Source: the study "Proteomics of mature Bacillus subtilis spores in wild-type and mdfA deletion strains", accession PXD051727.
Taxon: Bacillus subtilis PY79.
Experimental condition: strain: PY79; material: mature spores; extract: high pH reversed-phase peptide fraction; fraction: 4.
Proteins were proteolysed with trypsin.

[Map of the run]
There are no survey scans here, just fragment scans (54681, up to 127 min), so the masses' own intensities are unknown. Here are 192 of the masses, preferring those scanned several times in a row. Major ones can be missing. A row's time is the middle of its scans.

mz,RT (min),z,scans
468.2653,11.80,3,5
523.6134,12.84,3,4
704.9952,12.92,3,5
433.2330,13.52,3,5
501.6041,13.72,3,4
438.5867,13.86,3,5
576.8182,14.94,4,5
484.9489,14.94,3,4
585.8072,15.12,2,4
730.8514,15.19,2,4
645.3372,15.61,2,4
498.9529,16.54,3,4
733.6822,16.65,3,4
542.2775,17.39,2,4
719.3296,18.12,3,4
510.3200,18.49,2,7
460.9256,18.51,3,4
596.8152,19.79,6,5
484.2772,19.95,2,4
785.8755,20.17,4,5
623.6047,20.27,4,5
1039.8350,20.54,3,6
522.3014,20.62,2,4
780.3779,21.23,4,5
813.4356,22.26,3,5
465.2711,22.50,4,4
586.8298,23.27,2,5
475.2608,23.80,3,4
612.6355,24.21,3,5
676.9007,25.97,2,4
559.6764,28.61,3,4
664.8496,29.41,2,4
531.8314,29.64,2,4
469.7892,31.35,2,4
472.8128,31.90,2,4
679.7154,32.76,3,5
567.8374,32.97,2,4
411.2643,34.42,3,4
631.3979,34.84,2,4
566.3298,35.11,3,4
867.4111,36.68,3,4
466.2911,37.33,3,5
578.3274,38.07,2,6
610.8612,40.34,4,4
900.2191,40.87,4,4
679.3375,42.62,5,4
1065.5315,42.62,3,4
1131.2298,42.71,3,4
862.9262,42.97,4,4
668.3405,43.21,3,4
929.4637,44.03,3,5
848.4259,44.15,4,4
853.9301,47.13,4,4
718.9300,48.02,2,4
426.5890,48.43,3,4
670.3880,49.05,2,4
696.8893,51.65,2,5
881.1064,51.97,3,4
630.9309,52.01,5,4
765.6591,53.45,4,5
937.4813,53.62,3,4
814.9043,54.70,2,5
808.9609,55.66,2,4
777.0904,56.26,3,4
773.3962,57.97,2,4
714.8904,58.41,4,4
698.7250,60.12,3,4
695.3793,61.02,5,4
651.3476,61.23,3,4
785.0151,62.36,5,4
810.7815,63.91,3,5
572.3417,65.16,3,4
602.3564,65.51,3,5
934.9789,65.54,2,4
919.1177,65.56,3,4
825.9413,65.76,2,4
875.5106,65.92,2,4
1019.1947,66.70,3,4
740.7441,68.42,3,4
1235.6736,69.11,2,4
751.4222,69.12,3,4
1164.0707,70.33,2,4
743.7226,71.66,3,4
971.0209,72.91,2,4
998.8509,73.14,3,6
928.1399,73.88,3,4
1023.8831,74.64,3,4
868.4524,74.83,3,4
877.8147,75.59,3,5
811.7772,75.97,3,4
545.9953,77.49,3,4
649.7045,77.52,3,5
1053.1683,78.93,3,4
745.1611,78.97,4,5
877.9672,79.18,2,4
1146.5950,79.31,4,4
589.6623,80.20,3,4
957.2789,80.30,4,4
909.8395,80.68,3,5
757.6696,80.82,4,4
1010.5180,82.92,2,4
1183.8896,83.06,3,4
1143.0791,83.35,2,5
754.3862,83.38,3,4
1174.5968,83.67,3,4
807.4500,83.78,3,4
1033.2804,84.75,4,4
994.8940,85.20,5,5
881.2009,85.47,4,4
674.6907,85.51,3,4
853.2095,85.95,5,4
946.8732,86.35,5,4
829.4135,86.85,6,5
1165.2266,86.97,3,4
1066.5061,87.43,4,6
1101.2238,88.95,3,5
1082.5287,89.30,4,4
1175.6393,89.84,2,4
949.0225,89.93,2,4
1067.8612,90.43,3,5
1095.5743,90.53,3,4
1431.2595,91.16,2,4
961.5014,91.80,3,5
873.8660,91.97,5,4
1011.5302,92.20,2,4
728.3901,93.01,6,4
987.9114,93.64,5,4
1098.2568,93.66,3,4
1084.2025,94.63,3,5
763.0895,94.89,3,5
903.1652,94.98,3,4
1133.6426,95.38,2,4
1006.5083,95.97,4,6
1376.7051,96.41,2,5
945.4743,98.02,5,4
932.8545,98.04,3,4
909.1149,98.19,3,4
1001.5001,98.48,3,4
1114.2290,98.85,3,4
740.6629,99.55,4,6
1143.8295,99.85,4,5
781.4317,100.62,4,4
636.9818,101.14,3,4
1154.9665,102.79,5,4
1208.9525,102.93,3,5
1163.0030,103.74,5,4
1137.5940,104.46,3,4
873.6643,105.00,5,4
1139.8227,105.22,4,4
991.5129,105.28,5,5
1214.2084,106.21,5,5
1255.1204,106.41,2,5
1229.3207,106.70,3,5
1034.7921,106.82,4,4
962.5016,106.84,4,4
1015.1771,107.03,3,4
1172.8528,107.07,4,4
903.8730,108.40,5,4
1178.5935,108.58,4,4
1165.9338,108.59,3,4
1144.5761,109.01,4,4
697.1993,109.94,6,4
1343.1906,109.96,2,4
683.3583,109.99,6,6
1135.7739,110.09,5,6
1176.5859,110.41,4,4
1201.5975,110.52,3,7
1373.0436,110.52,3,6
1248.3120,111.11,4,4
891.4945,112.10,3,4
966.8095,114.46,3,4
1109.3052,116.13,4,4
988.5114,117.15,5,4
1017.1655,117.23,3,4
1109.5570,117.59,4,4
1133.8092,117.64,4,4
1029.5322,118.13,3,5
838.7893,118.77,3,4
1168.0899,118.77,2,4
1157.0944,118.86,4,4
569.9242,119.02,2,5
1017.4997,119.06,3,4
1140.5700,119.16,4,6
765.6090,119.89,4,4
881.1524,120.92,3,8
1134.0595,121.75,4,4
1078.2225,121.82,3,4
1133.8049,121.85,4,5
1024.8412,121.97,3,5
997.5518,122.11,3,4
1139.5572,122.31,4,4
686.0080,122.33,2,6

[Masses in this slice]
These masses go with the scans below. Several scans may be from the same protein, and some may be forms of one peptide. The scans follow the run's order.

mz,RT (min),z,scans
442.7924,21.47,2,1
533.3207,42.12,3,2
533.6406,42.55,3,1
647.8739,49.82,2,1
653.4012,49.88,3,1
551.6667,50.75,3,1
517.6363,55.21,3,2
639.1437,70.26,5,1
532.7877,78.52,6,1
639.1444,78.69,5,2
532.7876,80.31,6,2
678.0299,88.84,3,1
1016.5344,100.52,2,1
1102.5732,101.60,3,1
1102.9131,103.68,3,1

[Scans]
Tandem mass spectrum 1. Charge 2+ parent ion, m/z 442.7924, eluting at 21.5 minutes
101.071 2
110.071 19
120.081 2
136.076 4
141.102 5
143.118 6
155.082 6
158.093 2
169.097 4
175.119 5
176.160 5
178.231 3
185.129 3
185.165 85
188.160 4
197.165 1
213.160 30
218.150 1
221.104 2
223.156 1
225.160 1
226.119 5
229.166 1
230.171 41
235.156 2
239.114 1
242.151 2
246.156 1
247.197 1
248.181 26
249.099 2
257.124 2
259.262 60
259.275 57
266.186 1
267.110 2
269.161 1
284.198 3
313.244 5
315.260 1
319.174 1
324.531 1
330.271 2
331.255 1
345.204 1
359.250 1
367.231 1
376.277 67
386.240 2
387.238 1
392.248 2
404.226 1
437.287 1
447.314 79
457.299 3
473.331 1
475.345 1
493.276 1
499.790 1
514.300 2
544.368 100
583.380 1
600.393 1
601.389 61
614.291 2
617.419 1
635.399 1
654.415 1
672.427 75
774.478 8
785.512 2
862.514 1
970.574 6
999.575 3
Suggested sequence: VIAGPAK(+229.16) (99%)
Protein: ATP-dependent zinc metalloprotease FtsH (ftsH, P37476)
Fragment assignments: 544.37 (y3), 185.17 (a2), 447.31 (y2), 672.43 (y5), 376.28 (y1), 601.39 (y4), 230.17 (tag ion), 213.16 (b2), 155.08 (int(GP)), 141.10 (int(PA-CO)), 226.12 (int(AGP)), 169.10 (int(PA)), 185.13 (int(IA)), 284.20 (b3), 242.15 (int(IAG)), 785.51 (y6), 359.25 (y1-NH3), 266.19 (b3-H2O), 583.38 (y4-H2O)

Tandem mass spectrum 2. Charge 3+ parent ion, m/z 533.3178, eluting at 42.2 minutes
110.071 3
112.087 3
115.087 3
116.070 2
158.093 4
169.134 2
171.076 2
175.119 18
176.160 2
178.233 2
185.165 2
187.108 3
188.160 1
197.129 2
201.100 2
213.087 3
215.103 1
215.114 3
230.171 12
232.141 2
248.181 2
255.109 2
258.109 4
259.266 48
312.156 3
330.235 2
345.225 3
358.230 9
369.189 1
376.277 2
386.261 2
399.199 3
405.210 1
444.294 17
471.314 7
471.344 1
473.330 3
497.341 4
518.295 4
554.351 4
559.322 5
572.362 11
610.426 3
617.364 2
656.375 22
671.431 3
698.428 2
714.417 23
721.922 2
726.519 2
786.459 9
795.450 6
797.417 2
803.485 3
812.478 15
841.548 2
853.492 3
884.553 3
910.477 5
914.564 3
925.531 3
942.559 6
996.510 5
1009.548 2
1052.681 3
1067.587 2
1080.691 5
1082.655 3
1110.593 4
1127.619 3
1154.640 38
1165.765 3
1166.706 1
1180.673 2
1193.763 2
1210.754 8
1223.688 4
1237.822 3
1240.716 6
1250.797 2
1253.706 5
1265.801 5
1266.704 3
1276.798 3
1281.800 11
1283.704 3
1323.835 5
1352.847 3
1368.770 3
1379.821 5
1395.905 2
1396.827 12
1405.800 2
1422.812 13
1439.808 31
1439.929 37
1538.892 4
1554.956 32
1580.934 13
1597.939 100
Suggested sequence: (+229.16)-QITVDRPDVIGR (90%)
Protein: ATP-dependent zinc metalloprotease FtsH (ftsH, P37476)
Fragment assignments: 1154.64 (b8), 656.38 (y6), 175.12 (y1), 444.29 (y4), 812.48 (y7), 230.17 (tag ion), 572.36 (b3), 358.23 (b1), 786.46 (b5), 471.31 (b2), 942.56 (b6), 795.45 (y7-NH3), 1253.71 (b9), 910.48 (y8-NH3), 559.32 (y5), 158.09 (y1-NH3), 1110.59 (y10-NH3), 554.35 (b3-H2O), 1223.69 (y11-NH3), 671.43 (b4), 112.09 (imm R-NH3), 914.56 (a6), 1127.62 (y10), 345.23 (y3), 312.16 (int(PDV)), 925.53 (b6-NH3), 215.11 (y2-NH3), 330.24 (a1), 1009.55 (y9-NH3), 1405.80 (b11-H2O), 232.14 (y2), 369.19 (int(DRP))

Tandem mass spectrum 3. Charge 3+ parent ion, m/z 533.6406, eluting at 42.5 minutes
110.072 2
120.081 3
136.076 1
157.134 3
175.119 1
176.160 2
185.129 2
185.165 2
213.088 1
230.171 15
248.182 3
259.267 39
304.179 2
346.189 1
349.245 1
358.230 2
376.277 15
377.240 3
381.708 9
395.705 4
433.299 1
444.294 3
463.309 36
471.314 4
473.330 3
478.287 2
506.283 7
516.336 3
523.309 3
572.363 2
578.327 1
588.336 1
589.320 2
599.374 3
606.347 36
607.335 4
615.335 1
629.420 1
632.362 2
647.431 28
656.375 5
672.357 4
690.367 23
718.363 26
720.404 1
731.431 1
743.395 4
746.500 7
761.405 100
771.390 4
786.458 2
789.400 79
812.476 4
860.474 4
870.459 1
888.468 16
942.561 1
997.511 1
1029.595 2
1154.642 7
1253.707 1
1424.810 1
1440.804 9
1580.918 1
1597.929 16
Suggested sequence: (+229.16)-QITVDRPDVIGR selected as M+1 (40%)
Protein: ATP-dependent zinc metalloprotease FtsH (ftsH, P37476), if the peptide is right
Fragment assignments: 1597.93 (prec), 230.17 (tag ion), 1154.64 (b8), 656.38 (y6), 471.31 (b2), 812.48 (y7), 444.29 (y4), 358.23 (b1), 786.46 (b5), 572.36 (b3), 175.12 (y1), 942.56 (b6), 1253.71 (b9)

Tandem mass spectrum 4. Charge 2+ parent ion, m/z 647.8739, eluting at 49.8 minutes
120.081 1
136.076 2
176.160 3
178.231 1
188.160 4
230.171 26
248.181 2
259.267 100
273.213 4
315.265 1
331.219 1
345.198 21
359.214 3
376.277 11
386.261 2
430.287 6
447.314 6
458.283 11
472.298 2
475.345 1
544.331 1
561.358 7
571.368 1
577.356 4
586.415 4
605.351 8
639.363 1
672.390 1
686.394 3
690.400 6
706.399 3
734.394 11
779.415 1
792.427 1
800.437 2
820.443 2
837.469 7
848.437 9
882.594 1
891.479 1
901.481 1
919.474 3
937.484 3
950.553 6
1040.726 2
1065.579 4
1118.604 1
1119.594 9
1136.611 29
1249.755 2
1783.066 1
Suggested sequence: (+229.16)-DLFENAK(+229.16) (99%)
Protein: ATP-dependent zinc metalloprotease FtsH (ftsH, P37476)
Fragment assignments: 230.17 (tag ion), 345.20 (b1), 376.28 (y1), 458.28 (b2), 734.39 (b4), 848.44 (b5), 605.35 (b3), 561.36 (y3), 837.47 (y5), 950.55 (y6), 430.29 (a2), 690.40 (y4), 447.31 (y2), 577.36 (a3), 919.47 (b6), 706.40 (a4), 820.44 (y5-NH3), 891.48 (a6), 639.36 (prec-NH3 2+), 544.33 (y3-NH3), 672.39 (y4-H2O), 120.08 (imm F)
Probable co-eluting peptide: (+229.16)-ELVDNTPK(+229.16)PLK(+229.16)/3 at m/z 647.74, with 472.30 (b2), 571.37 (b3), 586.42 (y3), 686.39 (b4), 800.44 (b5), 901.48 (b6), 1040.73 (y5)

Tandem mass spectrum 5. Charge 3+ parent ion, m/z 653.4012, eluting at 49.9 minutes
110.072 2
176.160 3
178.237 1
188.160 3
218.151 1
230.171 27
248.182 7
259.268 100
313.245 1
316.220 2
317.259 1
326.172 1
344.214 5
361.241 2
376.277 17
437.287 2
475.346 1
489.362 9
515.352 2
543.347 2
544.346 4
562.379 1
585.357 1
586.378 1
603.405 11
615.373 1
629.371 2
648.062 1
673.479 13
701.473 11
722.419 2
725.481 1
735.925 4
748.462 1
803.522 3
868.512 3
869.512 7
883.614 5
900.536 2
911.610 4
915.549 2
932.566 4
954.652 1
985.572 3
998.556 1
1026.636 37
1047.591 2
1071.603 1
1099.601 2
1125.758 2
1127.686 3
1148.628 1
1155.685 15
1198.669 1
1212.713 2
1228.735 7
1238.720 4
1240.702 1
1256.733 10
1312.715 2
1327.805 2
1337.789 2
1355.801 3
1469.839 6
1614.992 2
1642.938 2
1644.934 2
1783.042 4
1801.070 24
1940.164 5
Suggested sequence: (+229.16)-NK(+229.16)PLDETVNLK(+229.16) (99%)
Protein: ATP-dependent zinc metalloprotease FtsH (ftsH, P37476)
Fragment assignments: 1026.64 (b5), 230.17 (tag ion), 376.28 (y1), 1155.69 (b6), 673.48 (a2), 603.41 (y3), 701.47 (b2), 1256.73 (b7), 489.36 (y2), 1228.74 (a7), 1469.84 (b9), 344.21 (b1), 883.61 (a4), 1238.72 (b7-H2O), 932.57 (y6), 911.61 (b4), 1127.69 (a6), 803.52 (y5), 1355.80 (b8), 1614.99 (y10), 629.37 (y9 2+), 1327.81 (a8), 1047.59 (y7), 1337.79 (b8-H2O), 316.22 (a1), 586.38 (y3-NH3), 1240.70 (y9-NH3), 326.17 (int(PLD))

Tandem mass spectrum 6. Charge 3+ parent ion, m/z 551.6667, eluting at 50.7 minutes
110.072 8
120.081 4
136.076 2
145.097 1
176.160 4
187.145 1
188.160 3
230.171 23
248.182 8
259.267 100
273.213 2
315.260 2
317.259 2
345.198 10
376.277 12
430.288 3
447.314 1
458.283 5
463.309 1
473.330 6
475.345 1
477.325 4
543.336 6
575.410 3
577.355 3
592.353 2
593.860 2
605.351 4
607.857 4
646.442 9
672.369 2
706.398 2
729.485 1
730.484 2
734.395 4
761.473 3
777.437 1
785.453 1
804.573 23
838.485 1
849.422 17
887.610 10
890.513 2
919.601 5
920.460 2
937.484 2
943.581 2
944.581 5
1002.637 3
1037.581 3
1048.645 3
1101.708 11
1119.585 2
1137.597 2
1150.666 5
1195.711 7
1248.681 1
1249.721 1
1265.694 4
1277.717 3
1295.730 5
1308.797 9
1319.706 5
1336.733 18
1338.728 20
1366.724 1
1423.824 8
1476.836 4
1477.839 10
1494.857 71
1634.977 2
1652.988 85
Against scan 4, this peptide measures about 358.25 Da heavier. Recurring here: that scan's b1, b2, b3, b4 and y1. Shifted by that mass: scan 4's b6 to 1277.72 (b7 here), y3 to 919.60 (y4 here), y4 to 1048.65 (y5 here), y5 to 1195.71 (y6 here), y6 to 1308.80 (y7 here).
Suggested sequence: (+229.16)-DLFEN(+0.98)AK(+229.16)K(+229.16) (99%)
Protein: ATP-dependent zinc metalloprotease FtsH (ftsH, P37476)
Fragment assignments: 1652.99 (prec), 230.17 (tag ion), 804.57 (y3), 849.42 (b5), 376.28 (y1), 345.20 (b1), 1308.80 (y7), 1195.71 (y6), 919.60 (y4), 458.28 (b2), 734.40 (b4), 605.35 (b3), 120.08 (imm F), 430.29 (a2), 1048.65 (y5), 1277.72 (b7), 577.36 (a3), 920.46 (b6), 706.40 (a4), 1249.72 (a7)

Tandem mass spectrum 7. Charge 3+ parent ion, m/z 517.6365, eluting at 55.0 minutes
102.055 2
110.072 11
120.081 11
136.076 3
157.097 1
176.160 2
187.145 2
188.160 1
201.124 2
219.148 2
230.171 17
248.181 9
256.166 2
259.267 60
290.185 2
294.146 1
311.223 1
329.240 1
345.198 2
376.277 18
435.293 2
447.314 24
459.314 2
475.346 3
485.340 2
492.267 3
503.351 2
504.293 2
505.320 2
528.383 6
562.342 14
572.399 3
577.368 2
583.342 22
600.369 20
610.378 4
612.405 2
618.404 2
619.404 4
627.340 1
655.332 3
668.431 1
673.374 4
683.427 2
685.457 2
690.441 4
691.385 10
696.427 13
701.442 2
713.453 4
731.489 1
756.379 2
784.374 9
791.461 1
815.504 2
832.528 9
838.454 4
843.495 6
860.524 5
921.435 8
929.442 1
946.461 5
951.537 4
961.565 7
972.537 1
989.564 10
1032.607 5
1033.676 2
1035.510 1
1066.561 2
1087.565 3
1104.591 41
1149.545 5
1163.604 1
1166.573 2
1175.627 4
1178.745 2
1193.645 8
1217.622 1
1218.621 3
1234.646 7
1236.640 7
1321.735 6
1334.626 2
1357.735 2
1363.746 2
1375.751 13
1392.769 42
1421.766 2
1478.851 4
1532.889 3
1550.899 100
Compared with scan 4, the neutral mass is about 256.15 Da heavier. Recurring here: that scan's y1 and y2. Shifted by that mass: that scan's b5 to 1104.59 (b7 here), b6 to 1175.63 (b8 here).
Suggested sequence: (+229.16)-VRDLFEN(+0.98)AK(+229.16) (99%)
Protein: ATP-dependent zinc metalloprotease FtsH (ftsH, P37476)
Fragment assignments: 1550.90 (prec), 1104.59 (b7), 447.31 (y2), 583.34 (b3-NH3), 600.37 (b3), 376.28 (y1), 230.17 (tag ion), 562.34 (y3), 696.43 (b4-NH3), 120.08 (imm F), 691.39 (y4), 989.56 (b6), 832.53 (a5), 961.57 (a6), 843.50 (b5-NH3), 860.52 (b5), 838.45 (y5), 1175.63 (b8), 673.37 (y4-H2O), 713.45 (b4), 951.54 (y6), 1087.57 (b7-NH3), 102.06 (imm E), 485.34 (b2), 685.46 (a4), 1066.56 (y7), 329.24 (b1), 972.54 (b6-NH3)

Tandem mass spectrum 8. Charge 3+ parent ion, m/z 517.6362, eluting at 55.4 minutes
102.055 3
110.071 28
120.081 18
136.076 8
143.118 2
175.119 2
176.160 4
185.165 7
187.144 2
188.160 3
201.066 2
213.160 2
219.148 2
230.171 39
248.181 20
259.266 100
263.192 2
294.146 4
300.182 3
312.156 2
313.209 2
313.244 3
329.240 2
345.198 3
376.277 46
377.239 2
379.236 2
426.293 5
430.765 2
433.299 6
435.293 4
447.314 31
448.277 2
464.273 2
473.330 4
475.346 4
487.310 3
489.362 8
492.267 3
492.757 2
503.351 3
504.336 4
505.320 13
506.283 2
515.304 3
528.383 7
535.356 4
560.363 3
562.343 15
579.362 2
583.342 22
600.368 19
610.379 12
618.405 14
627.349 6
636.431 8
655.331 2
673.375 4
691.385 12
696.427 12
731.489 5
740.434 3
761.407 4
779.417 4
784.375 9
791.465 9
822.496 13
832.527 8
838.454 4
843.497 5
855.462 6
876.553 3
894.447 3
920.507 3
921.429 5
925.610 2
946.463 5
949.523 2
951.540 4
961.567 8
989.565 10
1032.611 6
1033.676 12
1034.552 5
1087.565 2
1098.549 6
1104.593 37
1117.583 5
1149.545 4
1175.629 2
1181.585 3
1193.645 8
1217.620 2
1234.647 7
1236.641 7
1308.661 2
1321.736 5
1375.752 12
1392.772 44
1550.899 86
Same precursor as scan 7 and at about the same time. Shared peaks include scan 7's b7, b8, y1, y2, y3, y4, y5 and y6.
Suggested sequence: (+229.16)-VRDLFEN(+0.98)AK(+229.16) (99%)
Protein: ATP-dependent zinc metalloprotease FtsH (ftsH, P37476)
Fragment assignments: 1550.90 (prec), 376.28 (y1), 230.17 (tag ion), 1104.59 (b7), 447.31 (y2), 583.34 (b3-NH3), 600.37 (b3), 120.08 (imm F), 562.34 (y3), 691.39 (y4), 696.43 (b4-NH3), 989.57 (b6), 961.57 (a6), 843.50 (b5-NH3), 673.38 (y4-H2O), 838.45 (y5), 951.54 (y6), 102.06 (imm E), 430.77 (b5 2+), 1087.57 (b7-NH3), 329.24 (b1), 1175.63 (b8)

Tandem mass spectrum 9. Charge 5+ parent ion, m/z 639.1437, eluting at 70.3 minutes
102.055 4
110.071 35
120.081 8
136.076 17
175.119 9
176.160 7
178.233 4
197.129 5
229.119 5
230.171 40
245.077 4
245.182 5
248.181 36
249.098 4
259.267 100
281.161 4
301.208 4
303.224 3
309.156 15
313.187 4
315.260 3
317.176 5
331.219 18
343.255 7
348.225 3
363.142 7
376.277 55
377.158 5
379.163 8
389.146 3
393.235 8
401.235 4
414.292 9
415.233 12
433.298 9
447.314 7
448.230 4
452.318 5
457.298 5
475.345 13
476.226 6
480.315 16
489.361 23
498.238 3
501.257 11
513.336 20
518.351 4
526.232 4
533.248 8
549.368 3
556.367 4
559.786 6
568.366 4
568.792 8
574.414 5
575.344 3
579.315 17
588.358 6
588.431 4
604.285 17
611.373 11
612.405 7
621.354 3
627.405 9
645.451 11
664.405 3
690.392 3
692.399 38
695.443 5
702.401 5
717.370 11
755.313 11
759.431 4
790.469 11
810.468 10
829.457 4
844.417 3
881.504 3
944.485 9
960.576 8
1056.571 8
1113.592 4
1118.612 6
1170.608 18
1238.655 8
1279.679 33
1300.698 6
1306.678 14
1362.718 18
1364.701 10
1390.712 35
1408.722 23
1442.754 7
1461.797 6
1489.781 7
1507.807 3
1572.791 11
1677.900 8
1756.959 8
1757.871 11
Suggested sequence: (+229.16)-NIVAYHEGGHTVIGLVLDEADM(+15.99)VHK(+229.16) (98%)
Protein: ATP-dependent zinc metalloprotease FtsH (ftsH, P37476)
Fragment assignments: 376.28 (y1), 230.17 (tag ion), 110.07 (imm H), 1390.71 (b11-H2O), 1408.72 (b11), 513.34 (y2), 1170.61 (b9), 136.08 (imm Y), 790.47 (b5), 810.47 (y5-CH4SO), 627.41 (b4), 1056.57 (b7), 1677.90 (b14), 1238.66 (y9-CH4SO), 612.41 (y3), 1489.78 (b12-H2O), 457.30 (b2), 695.44 (y4-CH4SO), 1113.59 (b8), 556.37 (b3), 102.06 (imm E), 881.50 (y6-CH4SO)

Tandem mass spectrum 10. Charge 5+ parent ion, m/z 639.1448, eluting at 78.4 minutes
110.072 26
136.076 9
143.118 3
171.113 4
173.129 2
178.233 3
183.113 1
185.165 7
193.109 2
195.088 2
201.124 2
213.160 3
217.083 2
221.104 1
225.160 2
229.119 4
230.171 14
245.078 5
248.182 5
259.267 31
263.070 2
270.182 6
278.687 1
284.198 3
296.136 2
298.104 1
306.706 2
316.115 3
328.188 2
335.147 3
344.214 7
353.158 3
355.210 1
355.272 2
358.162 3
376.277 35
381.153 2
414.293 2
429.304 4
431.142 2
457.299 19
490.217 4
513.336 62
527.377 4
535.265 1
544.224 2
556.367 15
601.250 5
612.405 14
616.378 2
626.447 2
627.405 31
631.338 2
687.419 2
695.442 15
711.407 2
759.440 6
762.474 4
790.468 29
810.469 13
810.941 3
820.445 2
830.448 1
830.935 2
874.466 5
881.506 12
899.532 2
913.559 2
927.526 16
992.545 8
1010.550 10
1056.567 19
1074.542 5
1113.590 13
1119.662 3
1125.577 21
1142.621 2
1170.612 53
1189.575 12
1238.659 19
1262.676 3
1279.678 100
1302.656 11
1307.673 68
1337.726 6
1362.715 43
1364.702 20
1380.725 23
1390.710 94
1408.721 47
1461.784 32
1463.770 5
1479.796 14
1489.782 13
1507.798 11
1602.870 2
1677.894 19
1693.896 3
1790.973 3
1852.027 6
The same precursor as scan 9, but 8 min later. The peaks in common include scan 9's b7, b8, b9, b11, b14, y1, y2 and y3.
Suggested sequence: (+229.16)-NIVAYHEGGHTVIGLVLDEADM(+15.99)VHK(+229.16) (99%)
Protein: ATP-dependent zinc metalloprotease FtsH (ftsH, P37476)
Fragment assignments: 1279.68 (a10), 1390.71 (b11-H2O), 1307.67 (b10), 513.34 (y2), 1170.61 (b9), 1408.72 (b11), 376.28 (y1), 627.41 (b4), 790.47 (b5), 110.07 (imm H), 1380.73 (a11), 1125.58 (y8-CH4SO), 1238.66 (y9-CH4SO), 1056.57 (b7), 457.30 (b2), 1677.89 (b14), 927.53 (b6), 695.44 (y4-CH4SO), 556.37 (b3), 230.17 (tag ion), 1479.80 (a12), 612.41 (y3), 810.47 (y5-CH4SO), 1113.59 (b8), 1489.78 (b12-H2O), 881.51 (y6-CH4SO), 1189.58 (y8), 1302.66 (y9), 1507.80 (b12), 1010.55 (y7-CH4SO), 136.08 (imm Y), 344.21 (b1), 185.17 (int(IV-CO)), 270.18 (int(VIG)), 759.44 (y4), 1337.73 (y10-CH4SO), 874.47 (y5), 1074.54 (y7), 245.08 (int(DE)), 171.11 (int(VA)), 762.47 (a5), 429.30 (a2), 229.12 (int(LD)), 284.20 (int(IVA)), 810.94 (b13 2+), 353.16 (int(GGHT)), 316.12 (int(DEA)), 213.16 (int(IV)), 143.12 (int(VA-CO)), 1790.97 (b15), 358.16 (int(LDE)), 381.15 (int(HEGG)), 1142.62 (a9), 899.53 (a6), 431.14 (int(DEAD)), 201.12 (int(TV)), 306.71 (y3 2+), 830.94 (b14-NH3 2+), 217.08 (int(DE-CO)), 263.07 (int(DM(+15.99))), 195.09 (int(GH)), 173.13 (int(TV-CO)), 1602.87 (b13-H2O), 328.19 (int(VLD)), 296.14 (int(GHT)), 830.45 (b14-H2O 2+), 298.10 (int(DEA-H2O)), 183.11 (int(TV-H2O))

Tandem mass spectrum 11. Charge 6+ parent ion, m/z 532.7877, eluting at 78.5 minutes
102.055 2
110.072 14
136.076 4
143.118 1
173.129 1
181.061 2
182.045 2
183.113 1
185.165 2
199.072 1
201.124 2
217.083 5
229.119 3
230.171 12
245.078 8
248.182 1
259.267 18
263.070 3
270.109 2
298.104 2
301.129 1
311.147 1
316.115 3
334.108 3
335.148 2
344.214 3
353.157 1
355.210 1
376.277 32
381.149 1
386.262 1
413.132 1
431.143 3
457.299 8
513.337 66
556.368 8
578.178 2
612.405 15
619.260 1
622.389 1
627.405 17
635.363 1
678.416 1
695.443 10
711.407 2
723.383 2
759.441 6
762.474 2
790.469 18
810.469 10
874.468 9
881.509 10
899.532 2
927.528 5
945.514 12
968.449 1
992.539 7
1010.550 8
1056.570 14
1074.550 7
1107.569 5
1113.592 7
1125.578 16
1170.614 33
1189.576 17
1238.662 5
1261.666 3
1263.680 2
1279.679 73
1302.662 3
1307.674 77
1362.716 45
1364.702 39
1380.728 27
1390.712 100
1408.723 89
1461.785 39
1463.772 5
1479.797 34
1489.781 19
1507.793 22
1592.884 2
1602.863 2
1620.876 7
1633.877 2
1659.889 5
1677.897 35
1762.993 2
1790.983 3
Same neutral mass as scan 9, at another charge, but 8 min later. Recurring here: scan 9's b7, b8, b9, b11, b14, y1, y2 and y3.
Suggested sequence: (+229.16)-NIVAYHEGGHTVIGLVLDEADM(+15.99)VHK(+229.16) (99%)
Protein: ATP-dependent zinc metalloprotease FtsH (ftsH, P37476)
Fragment assignments: 1390.71 (b11-H2O), 1408.72 (b11), 1307.67 (b10), 1279.68 (a10), 513.34 (y2), 1677.90 (b14), 1479.80 (a12), 1170.61 (b9), 376.28 (y1), 1380.73 (a11), 1507.79 (b12), 1489.78 (b12-H2O), 790.47 (b5), 627.41 (b4), 1189.58 (y8), 1125.58 (y8-CH4SO), 612.41 (y3), 110.07 (imm H), 1056.57 (b7), 230.17 (tag ion), 945.51 (y6), 810.47 (y5-CH4SO), 881.51 (y6-CH4SO), 695.44 (y4-CH4SO), 874.47 (y5), 457.30 (b2), 556.37 (b3), 1010.55 (y7-CH4SO), 245.08 (int(DE)), 1113.59 (b8), 1620.88 (b13), 1074.55 (y7), 759.44 (y4), 927.53 (b6), 1238.66 (y9-CH4SO), 217.08 (int(DE-CO)), 1659.89 (b14-H2O), 136.08 (imm Y), 344.21 (b1), 431.14 (int(DEAD)), 1790.98 (b15), 1302.66 (y9), 263.07 (int(DM(+15.99))), 334.11 (int(ADM(+15.99))), 316.12 (int(DEA)), 229.12 (int(LD)), 298.10 (int(DEA-H2O)), 1602.86 (b13-H2O), 762.47 (a5), 1762.99 (a15), 102.06 (imm E), 1592.88 (a13), 201.12 (int(TV)), 899.53 (a6), 353.16 (int(GGHT)), 183.11 (int(TV-H2O)), 173.13 (int(TV-CO)), 301.13 (int(YH))

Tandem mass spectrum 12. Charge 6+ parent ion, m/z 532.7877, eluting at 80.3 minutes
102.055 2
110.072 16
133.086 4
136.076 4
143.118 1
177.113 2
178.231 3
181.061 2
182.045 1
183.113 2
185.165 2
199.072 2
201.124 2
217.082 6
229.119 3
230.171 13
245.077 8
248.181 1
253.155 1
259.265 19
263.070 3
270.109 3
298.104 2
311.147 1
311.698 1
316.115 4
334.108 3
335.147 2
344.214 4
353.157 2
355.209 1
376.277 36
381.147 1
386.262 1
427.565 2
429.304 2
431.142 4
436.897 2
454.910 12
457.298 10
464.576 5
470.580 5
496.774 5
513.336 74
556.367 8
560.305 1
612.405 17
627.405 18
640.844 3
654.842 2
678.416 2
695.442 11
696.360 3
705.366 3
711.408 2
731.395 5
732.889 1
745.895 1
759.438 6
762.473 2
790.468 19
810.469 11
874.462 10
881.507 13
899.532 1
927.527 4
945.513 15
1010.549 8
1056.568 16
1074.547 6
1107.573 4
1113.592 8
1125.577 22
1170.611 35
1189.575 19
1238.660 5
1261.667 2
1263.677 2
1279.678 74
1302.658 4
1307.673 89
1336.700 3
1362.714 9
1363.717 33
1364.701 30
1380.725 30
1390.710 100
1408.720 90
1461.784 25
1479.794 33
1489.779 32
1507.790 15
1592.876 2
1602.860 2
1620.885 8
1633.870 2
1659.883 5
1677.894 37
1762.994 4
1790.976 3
The same precursor as scan 11, but 2 min later. The peaks in common include scan 11's y2, y3, y4, y5, y6, y7, y8 and y9.
Suggested sequence: (+229.16)-NIVAYHEGGHTVIGLVLDEADM(+15.99)VHK(+229.16) (99%)
Protein: ATP-dependent zinc metalloprotease FtsH (ftsH, P37476)
Fragment assignments: 1390.71 (b11-H2O), 1408.72 (b11), 1307.67 (b10), 1279.68 (a10), 513.34 (y2), 1677.89 (b14), 376.28 (y1), 1170.61 (b9), 1479.79 (a12), 1489.78 (b12-H2O), 1380.73 (a11), 1125.58 (y8-CH4SO), 790.47 (b5), 1189.58 (y8), 627.41 (b4), 612.41 (y3), 110.07 (imm H), 1056.57 (b7), 1507.79 (b12), 945.51 (y6), 230.17 (tag ion), 881.51 (y6-CH4SO), 695.44 (y4-CH4SO), 810.47 (y5-CH4SO), 457.30 (b2), 874.46 (y5), 556.37 (b3), 245.08 (int(DE)), 1113.59 (b8), 1010.55 (y7-CH4SO), 1620.89 (b13), 1074.55 (y7), 217.08 (int(DE-CO)), 759.44 (y4), 1659.88 (b14-H2O), 1238.66 (y9-CH4SO), 927.53 (b6), 1302.66 (y9), 136.08 (imm Y), 431.14 (int(DEAD)), 1762.99 (a15), 316.12 (int(DEA)), 344.21 (b1), 229.12 (int(LD)), 334.11 (int(ADM(+15.99))), 263.07 (int(DM(+15.99))), 1790.98 (b15), 298.10 (int(DEA-H2O)), 429.30 (a2), 762.47 (a5), 1602.86 (b13-H2O), 102.06 (imm E), 1592.88 (a13), 353.16 (int(GGHT)), 201.12 (int(TV)), 183.11 (int(TV-H2O)), 899.53 (a6)

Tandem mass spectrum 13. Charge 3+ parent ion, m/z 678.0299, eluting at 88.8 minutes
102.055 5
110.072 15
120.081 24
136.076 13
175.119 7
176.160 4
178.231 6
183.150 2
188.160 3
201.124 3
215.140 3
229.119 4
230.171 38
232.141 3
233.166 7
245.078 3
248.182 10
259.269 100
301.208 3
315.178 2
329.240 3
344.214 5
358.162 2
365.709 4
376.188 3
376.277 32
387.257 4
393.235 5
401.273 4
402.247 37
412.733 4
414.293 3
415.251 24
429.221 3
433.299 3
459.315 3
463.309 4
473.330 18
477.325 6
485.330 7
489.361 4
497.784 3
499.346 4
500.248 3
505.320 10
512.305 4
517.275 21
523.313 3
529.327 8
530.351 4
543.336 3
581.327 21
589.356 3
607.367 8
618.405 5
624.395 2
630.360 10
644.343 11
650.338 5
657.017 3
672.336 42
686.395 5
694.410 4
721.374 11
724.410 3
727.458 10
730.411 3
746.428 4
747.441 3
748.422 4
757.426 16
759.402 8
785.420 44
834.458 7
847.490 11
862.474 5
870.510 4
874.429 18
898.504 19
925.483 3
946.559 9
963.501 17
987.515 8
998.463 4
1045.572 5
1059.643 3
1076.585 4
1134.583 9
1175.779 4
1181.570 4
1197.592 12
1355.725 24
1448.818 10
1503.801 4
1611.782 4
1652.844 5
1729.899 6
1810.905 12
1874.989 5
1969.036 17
Suggested sequence: (+229.16)-NAPC(+57.02)LIFIDEIDAVGR (99%)
Protein: ATP-dependent zinc metalloprotease FtsH (ftsH, P37476)
Fragment assignments: 785.42 (b5), 672.34 (b4), 230.17 (tag ion), 402.25 (y4), 120.08 (imm F), 415.25 (b2), 517.28 (y5), 898.50 (b6), 874.43 (y8), 757.43 (a5), 644.34 (a4), 630.36 (y6), 1134.58 (y10), 987.52 (y9), 759.40 (y7), 175.12 (y1), 344.21 (b1), 1045.57 (b7), 102.06 (imm E), 387.26 (a2), 512.31 (b3), 870.51 (a6), 500.25 (y5-NH3), 232.14 (y2), 376.19 (int(FID)), 358.16 (int(IDE))
Probable co-eluting peptide: (+229.16)-YQEALELFSEAM(+15.99)K(+229.16)/3 at m/z 678.36, with 376.28 (y1), 523.31 (y2), 650.34 (b3), 721.37 (b4), 834.46 (b5), 963.50 (b6), 1076.59 (b7)

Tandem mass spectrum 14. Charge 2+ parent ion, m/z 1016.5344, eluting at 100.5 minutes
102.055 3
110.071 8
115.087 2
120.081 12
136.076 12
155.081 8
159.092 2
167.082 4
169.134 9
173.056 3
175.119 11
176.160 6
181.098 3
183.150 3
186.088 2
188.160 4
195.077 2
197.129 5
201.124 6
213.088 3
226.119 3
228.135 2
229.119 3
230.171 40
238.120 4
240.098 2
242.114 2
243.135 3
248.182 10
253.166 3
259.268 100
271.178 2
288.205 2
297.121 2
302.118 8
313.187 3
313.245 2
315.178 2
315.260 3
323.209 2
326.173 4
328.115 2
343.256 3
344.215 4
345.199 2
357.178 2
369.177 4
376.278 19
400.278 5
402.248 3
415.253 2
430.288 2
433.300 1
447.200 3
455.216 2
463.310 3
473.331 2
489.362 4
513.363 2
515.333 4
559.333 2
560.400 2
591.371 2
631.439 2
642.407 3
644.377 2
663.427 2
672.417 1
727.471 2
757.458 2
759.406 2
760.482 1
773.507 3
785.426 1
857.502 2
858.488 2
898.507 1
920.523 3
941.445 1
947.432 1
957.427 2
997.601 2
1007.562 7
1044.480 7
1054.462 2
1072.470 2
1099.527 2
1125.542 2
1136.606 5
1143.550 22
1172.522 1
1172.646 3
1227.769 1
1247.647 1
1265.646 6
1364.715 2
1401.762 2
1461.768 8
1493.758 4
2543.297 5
The same neutral mass as scan 13, in a different charge state, but 12 min later. Shared peaks include that scan's b1, b2, b5, b6, y1, y4 and y7.
Suggested sequence: (+229.16)-NAPC(+57.02)LIFIDEIDAVGR (90%)
Protein: ATP-dependent zinc metalloprotease FtsH (ftsH, P37476)
Fragment assignments: 230.17 (tag ion), 120.08 (imm F), 175.12 (y1), 344.22 (b1), 402.25 (y4), 102.06 (imm E), 415.25 (b2), 759.41 (y7), 898.51 (b6), 785.43 (b5)

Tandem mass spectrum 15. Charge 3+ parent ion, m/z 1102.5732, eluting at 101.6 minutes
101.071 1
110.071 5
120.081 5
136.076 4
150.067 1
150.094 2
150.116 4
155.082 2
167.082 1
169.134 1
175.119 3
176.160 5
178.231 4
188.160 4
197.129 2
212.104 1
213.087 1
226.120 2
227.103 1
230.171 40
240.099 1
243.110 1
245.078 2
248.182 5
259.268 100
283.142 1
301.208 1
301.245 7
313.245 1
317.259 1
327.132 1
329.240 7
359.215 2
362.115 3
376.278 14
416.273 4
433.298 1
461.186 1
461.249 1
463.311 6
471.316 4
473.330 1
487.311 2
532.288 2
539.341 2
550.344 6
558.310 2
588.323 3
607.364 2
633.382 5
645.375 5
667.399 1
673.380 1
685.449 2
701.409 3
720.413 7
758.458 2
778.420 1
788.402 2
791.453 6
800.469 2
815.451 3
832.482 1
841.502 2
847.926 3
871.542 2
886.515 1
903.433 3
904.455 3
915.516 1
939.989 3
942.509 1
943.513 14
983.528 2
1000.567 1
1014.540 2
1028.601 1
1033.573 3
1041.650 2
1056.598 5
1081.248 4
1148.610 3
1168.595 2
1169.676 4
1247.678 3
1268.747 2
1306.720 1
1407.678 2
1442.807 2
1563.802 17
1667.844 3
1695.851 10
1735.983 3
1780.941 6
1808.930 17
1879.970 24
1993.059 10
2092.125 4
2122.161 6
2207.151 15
Suggested sequence: (+229.16)-EQTLNQLLVEM(+15.99)DGFSANEGIIIIAATNR (90%)
Protein: ATP-dependent zinc metalloprotease FtsH (ftsH, P37476)
Fragment assignments: 230.17 (tag ion), 943.51 (b6), 1056.60 (b7), 645.38 (y6), 120.08 (imm F), 1169.68 (b8), 1081.25 (prec-CH4SO 3+), 175.12 (y1), 815.45 (b5), 588.32 (b3), 701.41 (b4), 871.54 (y8), 1041.65 (y10), 532.29 (y5), 359.22 (b1), 1442.81 (y14), 758.46 (y7), 1268.75 (b9), 461.25 (y4), 101.07 (imm Q), 1028.60 (a7), 915.52 (a6)
Probable co-eluting peptide: (+229.16)-VSAGEDDTSK(+229.16)DMLALVDELASM(+15.99)SSK(+229.16)/3 at m/z 1101.57, with 376.28 (y1), 416.27 (b2), 463.31 (y2), 487.31 (b3), 550.34 (y3), 673.38 (b5), 788.40 (b6), 903.43 (b7), 1563.80 (b11)

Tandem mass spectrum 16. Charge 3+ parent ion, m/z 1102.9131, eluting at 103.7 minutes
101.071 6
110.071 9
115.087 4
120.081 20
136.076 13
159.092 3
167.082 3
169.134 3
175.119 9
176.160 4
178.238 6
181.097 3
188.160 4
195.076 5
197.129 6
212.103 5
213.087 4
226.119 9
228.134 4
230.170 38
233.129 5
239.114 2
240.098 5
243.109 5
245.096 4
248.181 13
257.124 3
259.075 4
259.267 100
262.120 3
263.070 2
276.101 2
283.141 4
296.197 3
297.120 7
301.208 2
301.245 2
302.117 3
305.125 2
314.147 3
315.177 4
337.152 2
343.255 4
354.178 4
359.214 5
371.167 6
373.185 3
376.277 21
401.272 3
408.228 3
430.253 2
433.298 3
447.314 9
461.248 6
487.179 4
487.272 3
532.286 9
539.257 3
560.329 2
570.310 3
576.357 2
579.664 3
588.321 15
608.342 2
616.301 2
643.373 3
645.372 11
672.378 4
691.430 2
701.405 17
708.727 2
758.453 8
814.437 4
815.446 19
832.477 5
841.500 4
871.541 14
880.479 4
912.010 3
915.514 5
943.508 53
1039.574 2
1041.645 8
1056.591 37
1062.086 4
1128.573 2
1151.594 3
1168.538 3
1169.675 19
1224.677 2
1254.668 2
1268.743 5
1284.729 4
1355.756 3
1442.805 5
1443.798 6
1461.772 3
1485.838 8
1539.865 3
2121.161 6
Suggested sequence: (+229.16)-EQTLNQLLVEM(+15.99)DGFSANEGIIIIAATNR selected as M+1 (99%)
Protein: ATP-dependent zinc metalloprotease FtsH (ftsH, P37476)
Fragment assignments: 943.51 (b6), 230.17 (tag ion), 1056.59 (b7), 120.08 (imm F), 1169.68 (b8), 815.45 (b5), 701.41 (b4), 588.32 (b3), 871.54 (y8), 645.37 (y6), 175.12 (y1), 532.29 (y5), 758.45 (y7), 1041.65 (y10), 101.07 (imm Q), 1443.80 (y14 isotope), 461.25 (y4), 359.21 (b1), 1268.74 (b9), 1442.81 (y14), 915.51 (a6), 1284.73 (y12), 487.27 (b2), 570.31 (b3-H2O), 373.19 (y3-NH3), 1355.76 (y13), 560.33 (a3), 1039.57 (b7-NH3)

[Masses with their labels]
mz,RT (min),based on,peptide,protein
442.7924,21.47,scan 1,VIAGPAK(+229.16),ftsH
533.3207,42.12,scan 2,(+229.16)-QITVDRPDVIGR,ftsH
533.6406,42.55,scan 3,(+229.16)-QITVDRPDVIGR selected as M+1 (only a guess),"ftsH, if the peptide is right"
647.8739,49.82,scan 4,(+229.16)-DLFENAK(+229.16),ftsH
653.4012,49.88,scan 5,(+229.16)-NK(+229.16)PLDETVNLK(+229.16),ftsH
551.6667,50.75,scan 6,(+229.16)-DLFEN(+0.98)AK(+229.16)K(+229.16),ftsH
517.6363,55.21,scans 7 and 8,(+229.16)-VRDLFEN(+0.98)AK(+229.16),ftsH
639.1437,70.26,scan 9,(+229.16)-NIVAYHEGGHTVIGLVLDEADM(+15.99)VHK(+229.16),ftsH
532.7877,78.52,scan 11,(+229.16)-NIVAYHEGGHTVIGLVLDEADM(+15.99)VHK(+229.16),ftsH
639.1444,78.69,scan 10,(+229.16)-NIVAYHEGGHTVIGLVLDEADM(+15.99)VHK(+229.16),ftsH
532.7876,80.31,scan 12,(+229.16)-NIVAYHEGGHTVIGLVLDEADM(+15.99)VHK(+229.16),ftsH
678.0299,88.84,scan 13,(+229.16)-NAPC(+57.02)LIFIDEIDAVGR,ftsH
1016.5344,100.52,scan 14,(+229.16)-NAPC(+57.02)LIFIDEIDAVGR,ftsH
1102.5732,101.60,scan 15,(+229.16)-EQTLNQLLVEM(+15.99)DGFSANEGIIIIAATNR,ftsH
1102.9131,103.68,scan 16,(+229.16)-EQTLNQLLVEM(+15.99)DGFSANEGIIIIAATNR selected as M+1,ftsH

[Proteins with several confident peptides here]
- Scans 1, 2, 4, 5, 6, 7, 8, 9, 10, 11, 12, 13, 14, 15 and 16: 9 peptides of ATP-dependent zinc metalloprotease FtsH (ftsH, P37476). These scans cover residues 242-267, 281-308, 325-336, 346-356, 401-407 and 418-442 of its 637 residues. Scan 3 may belong here too.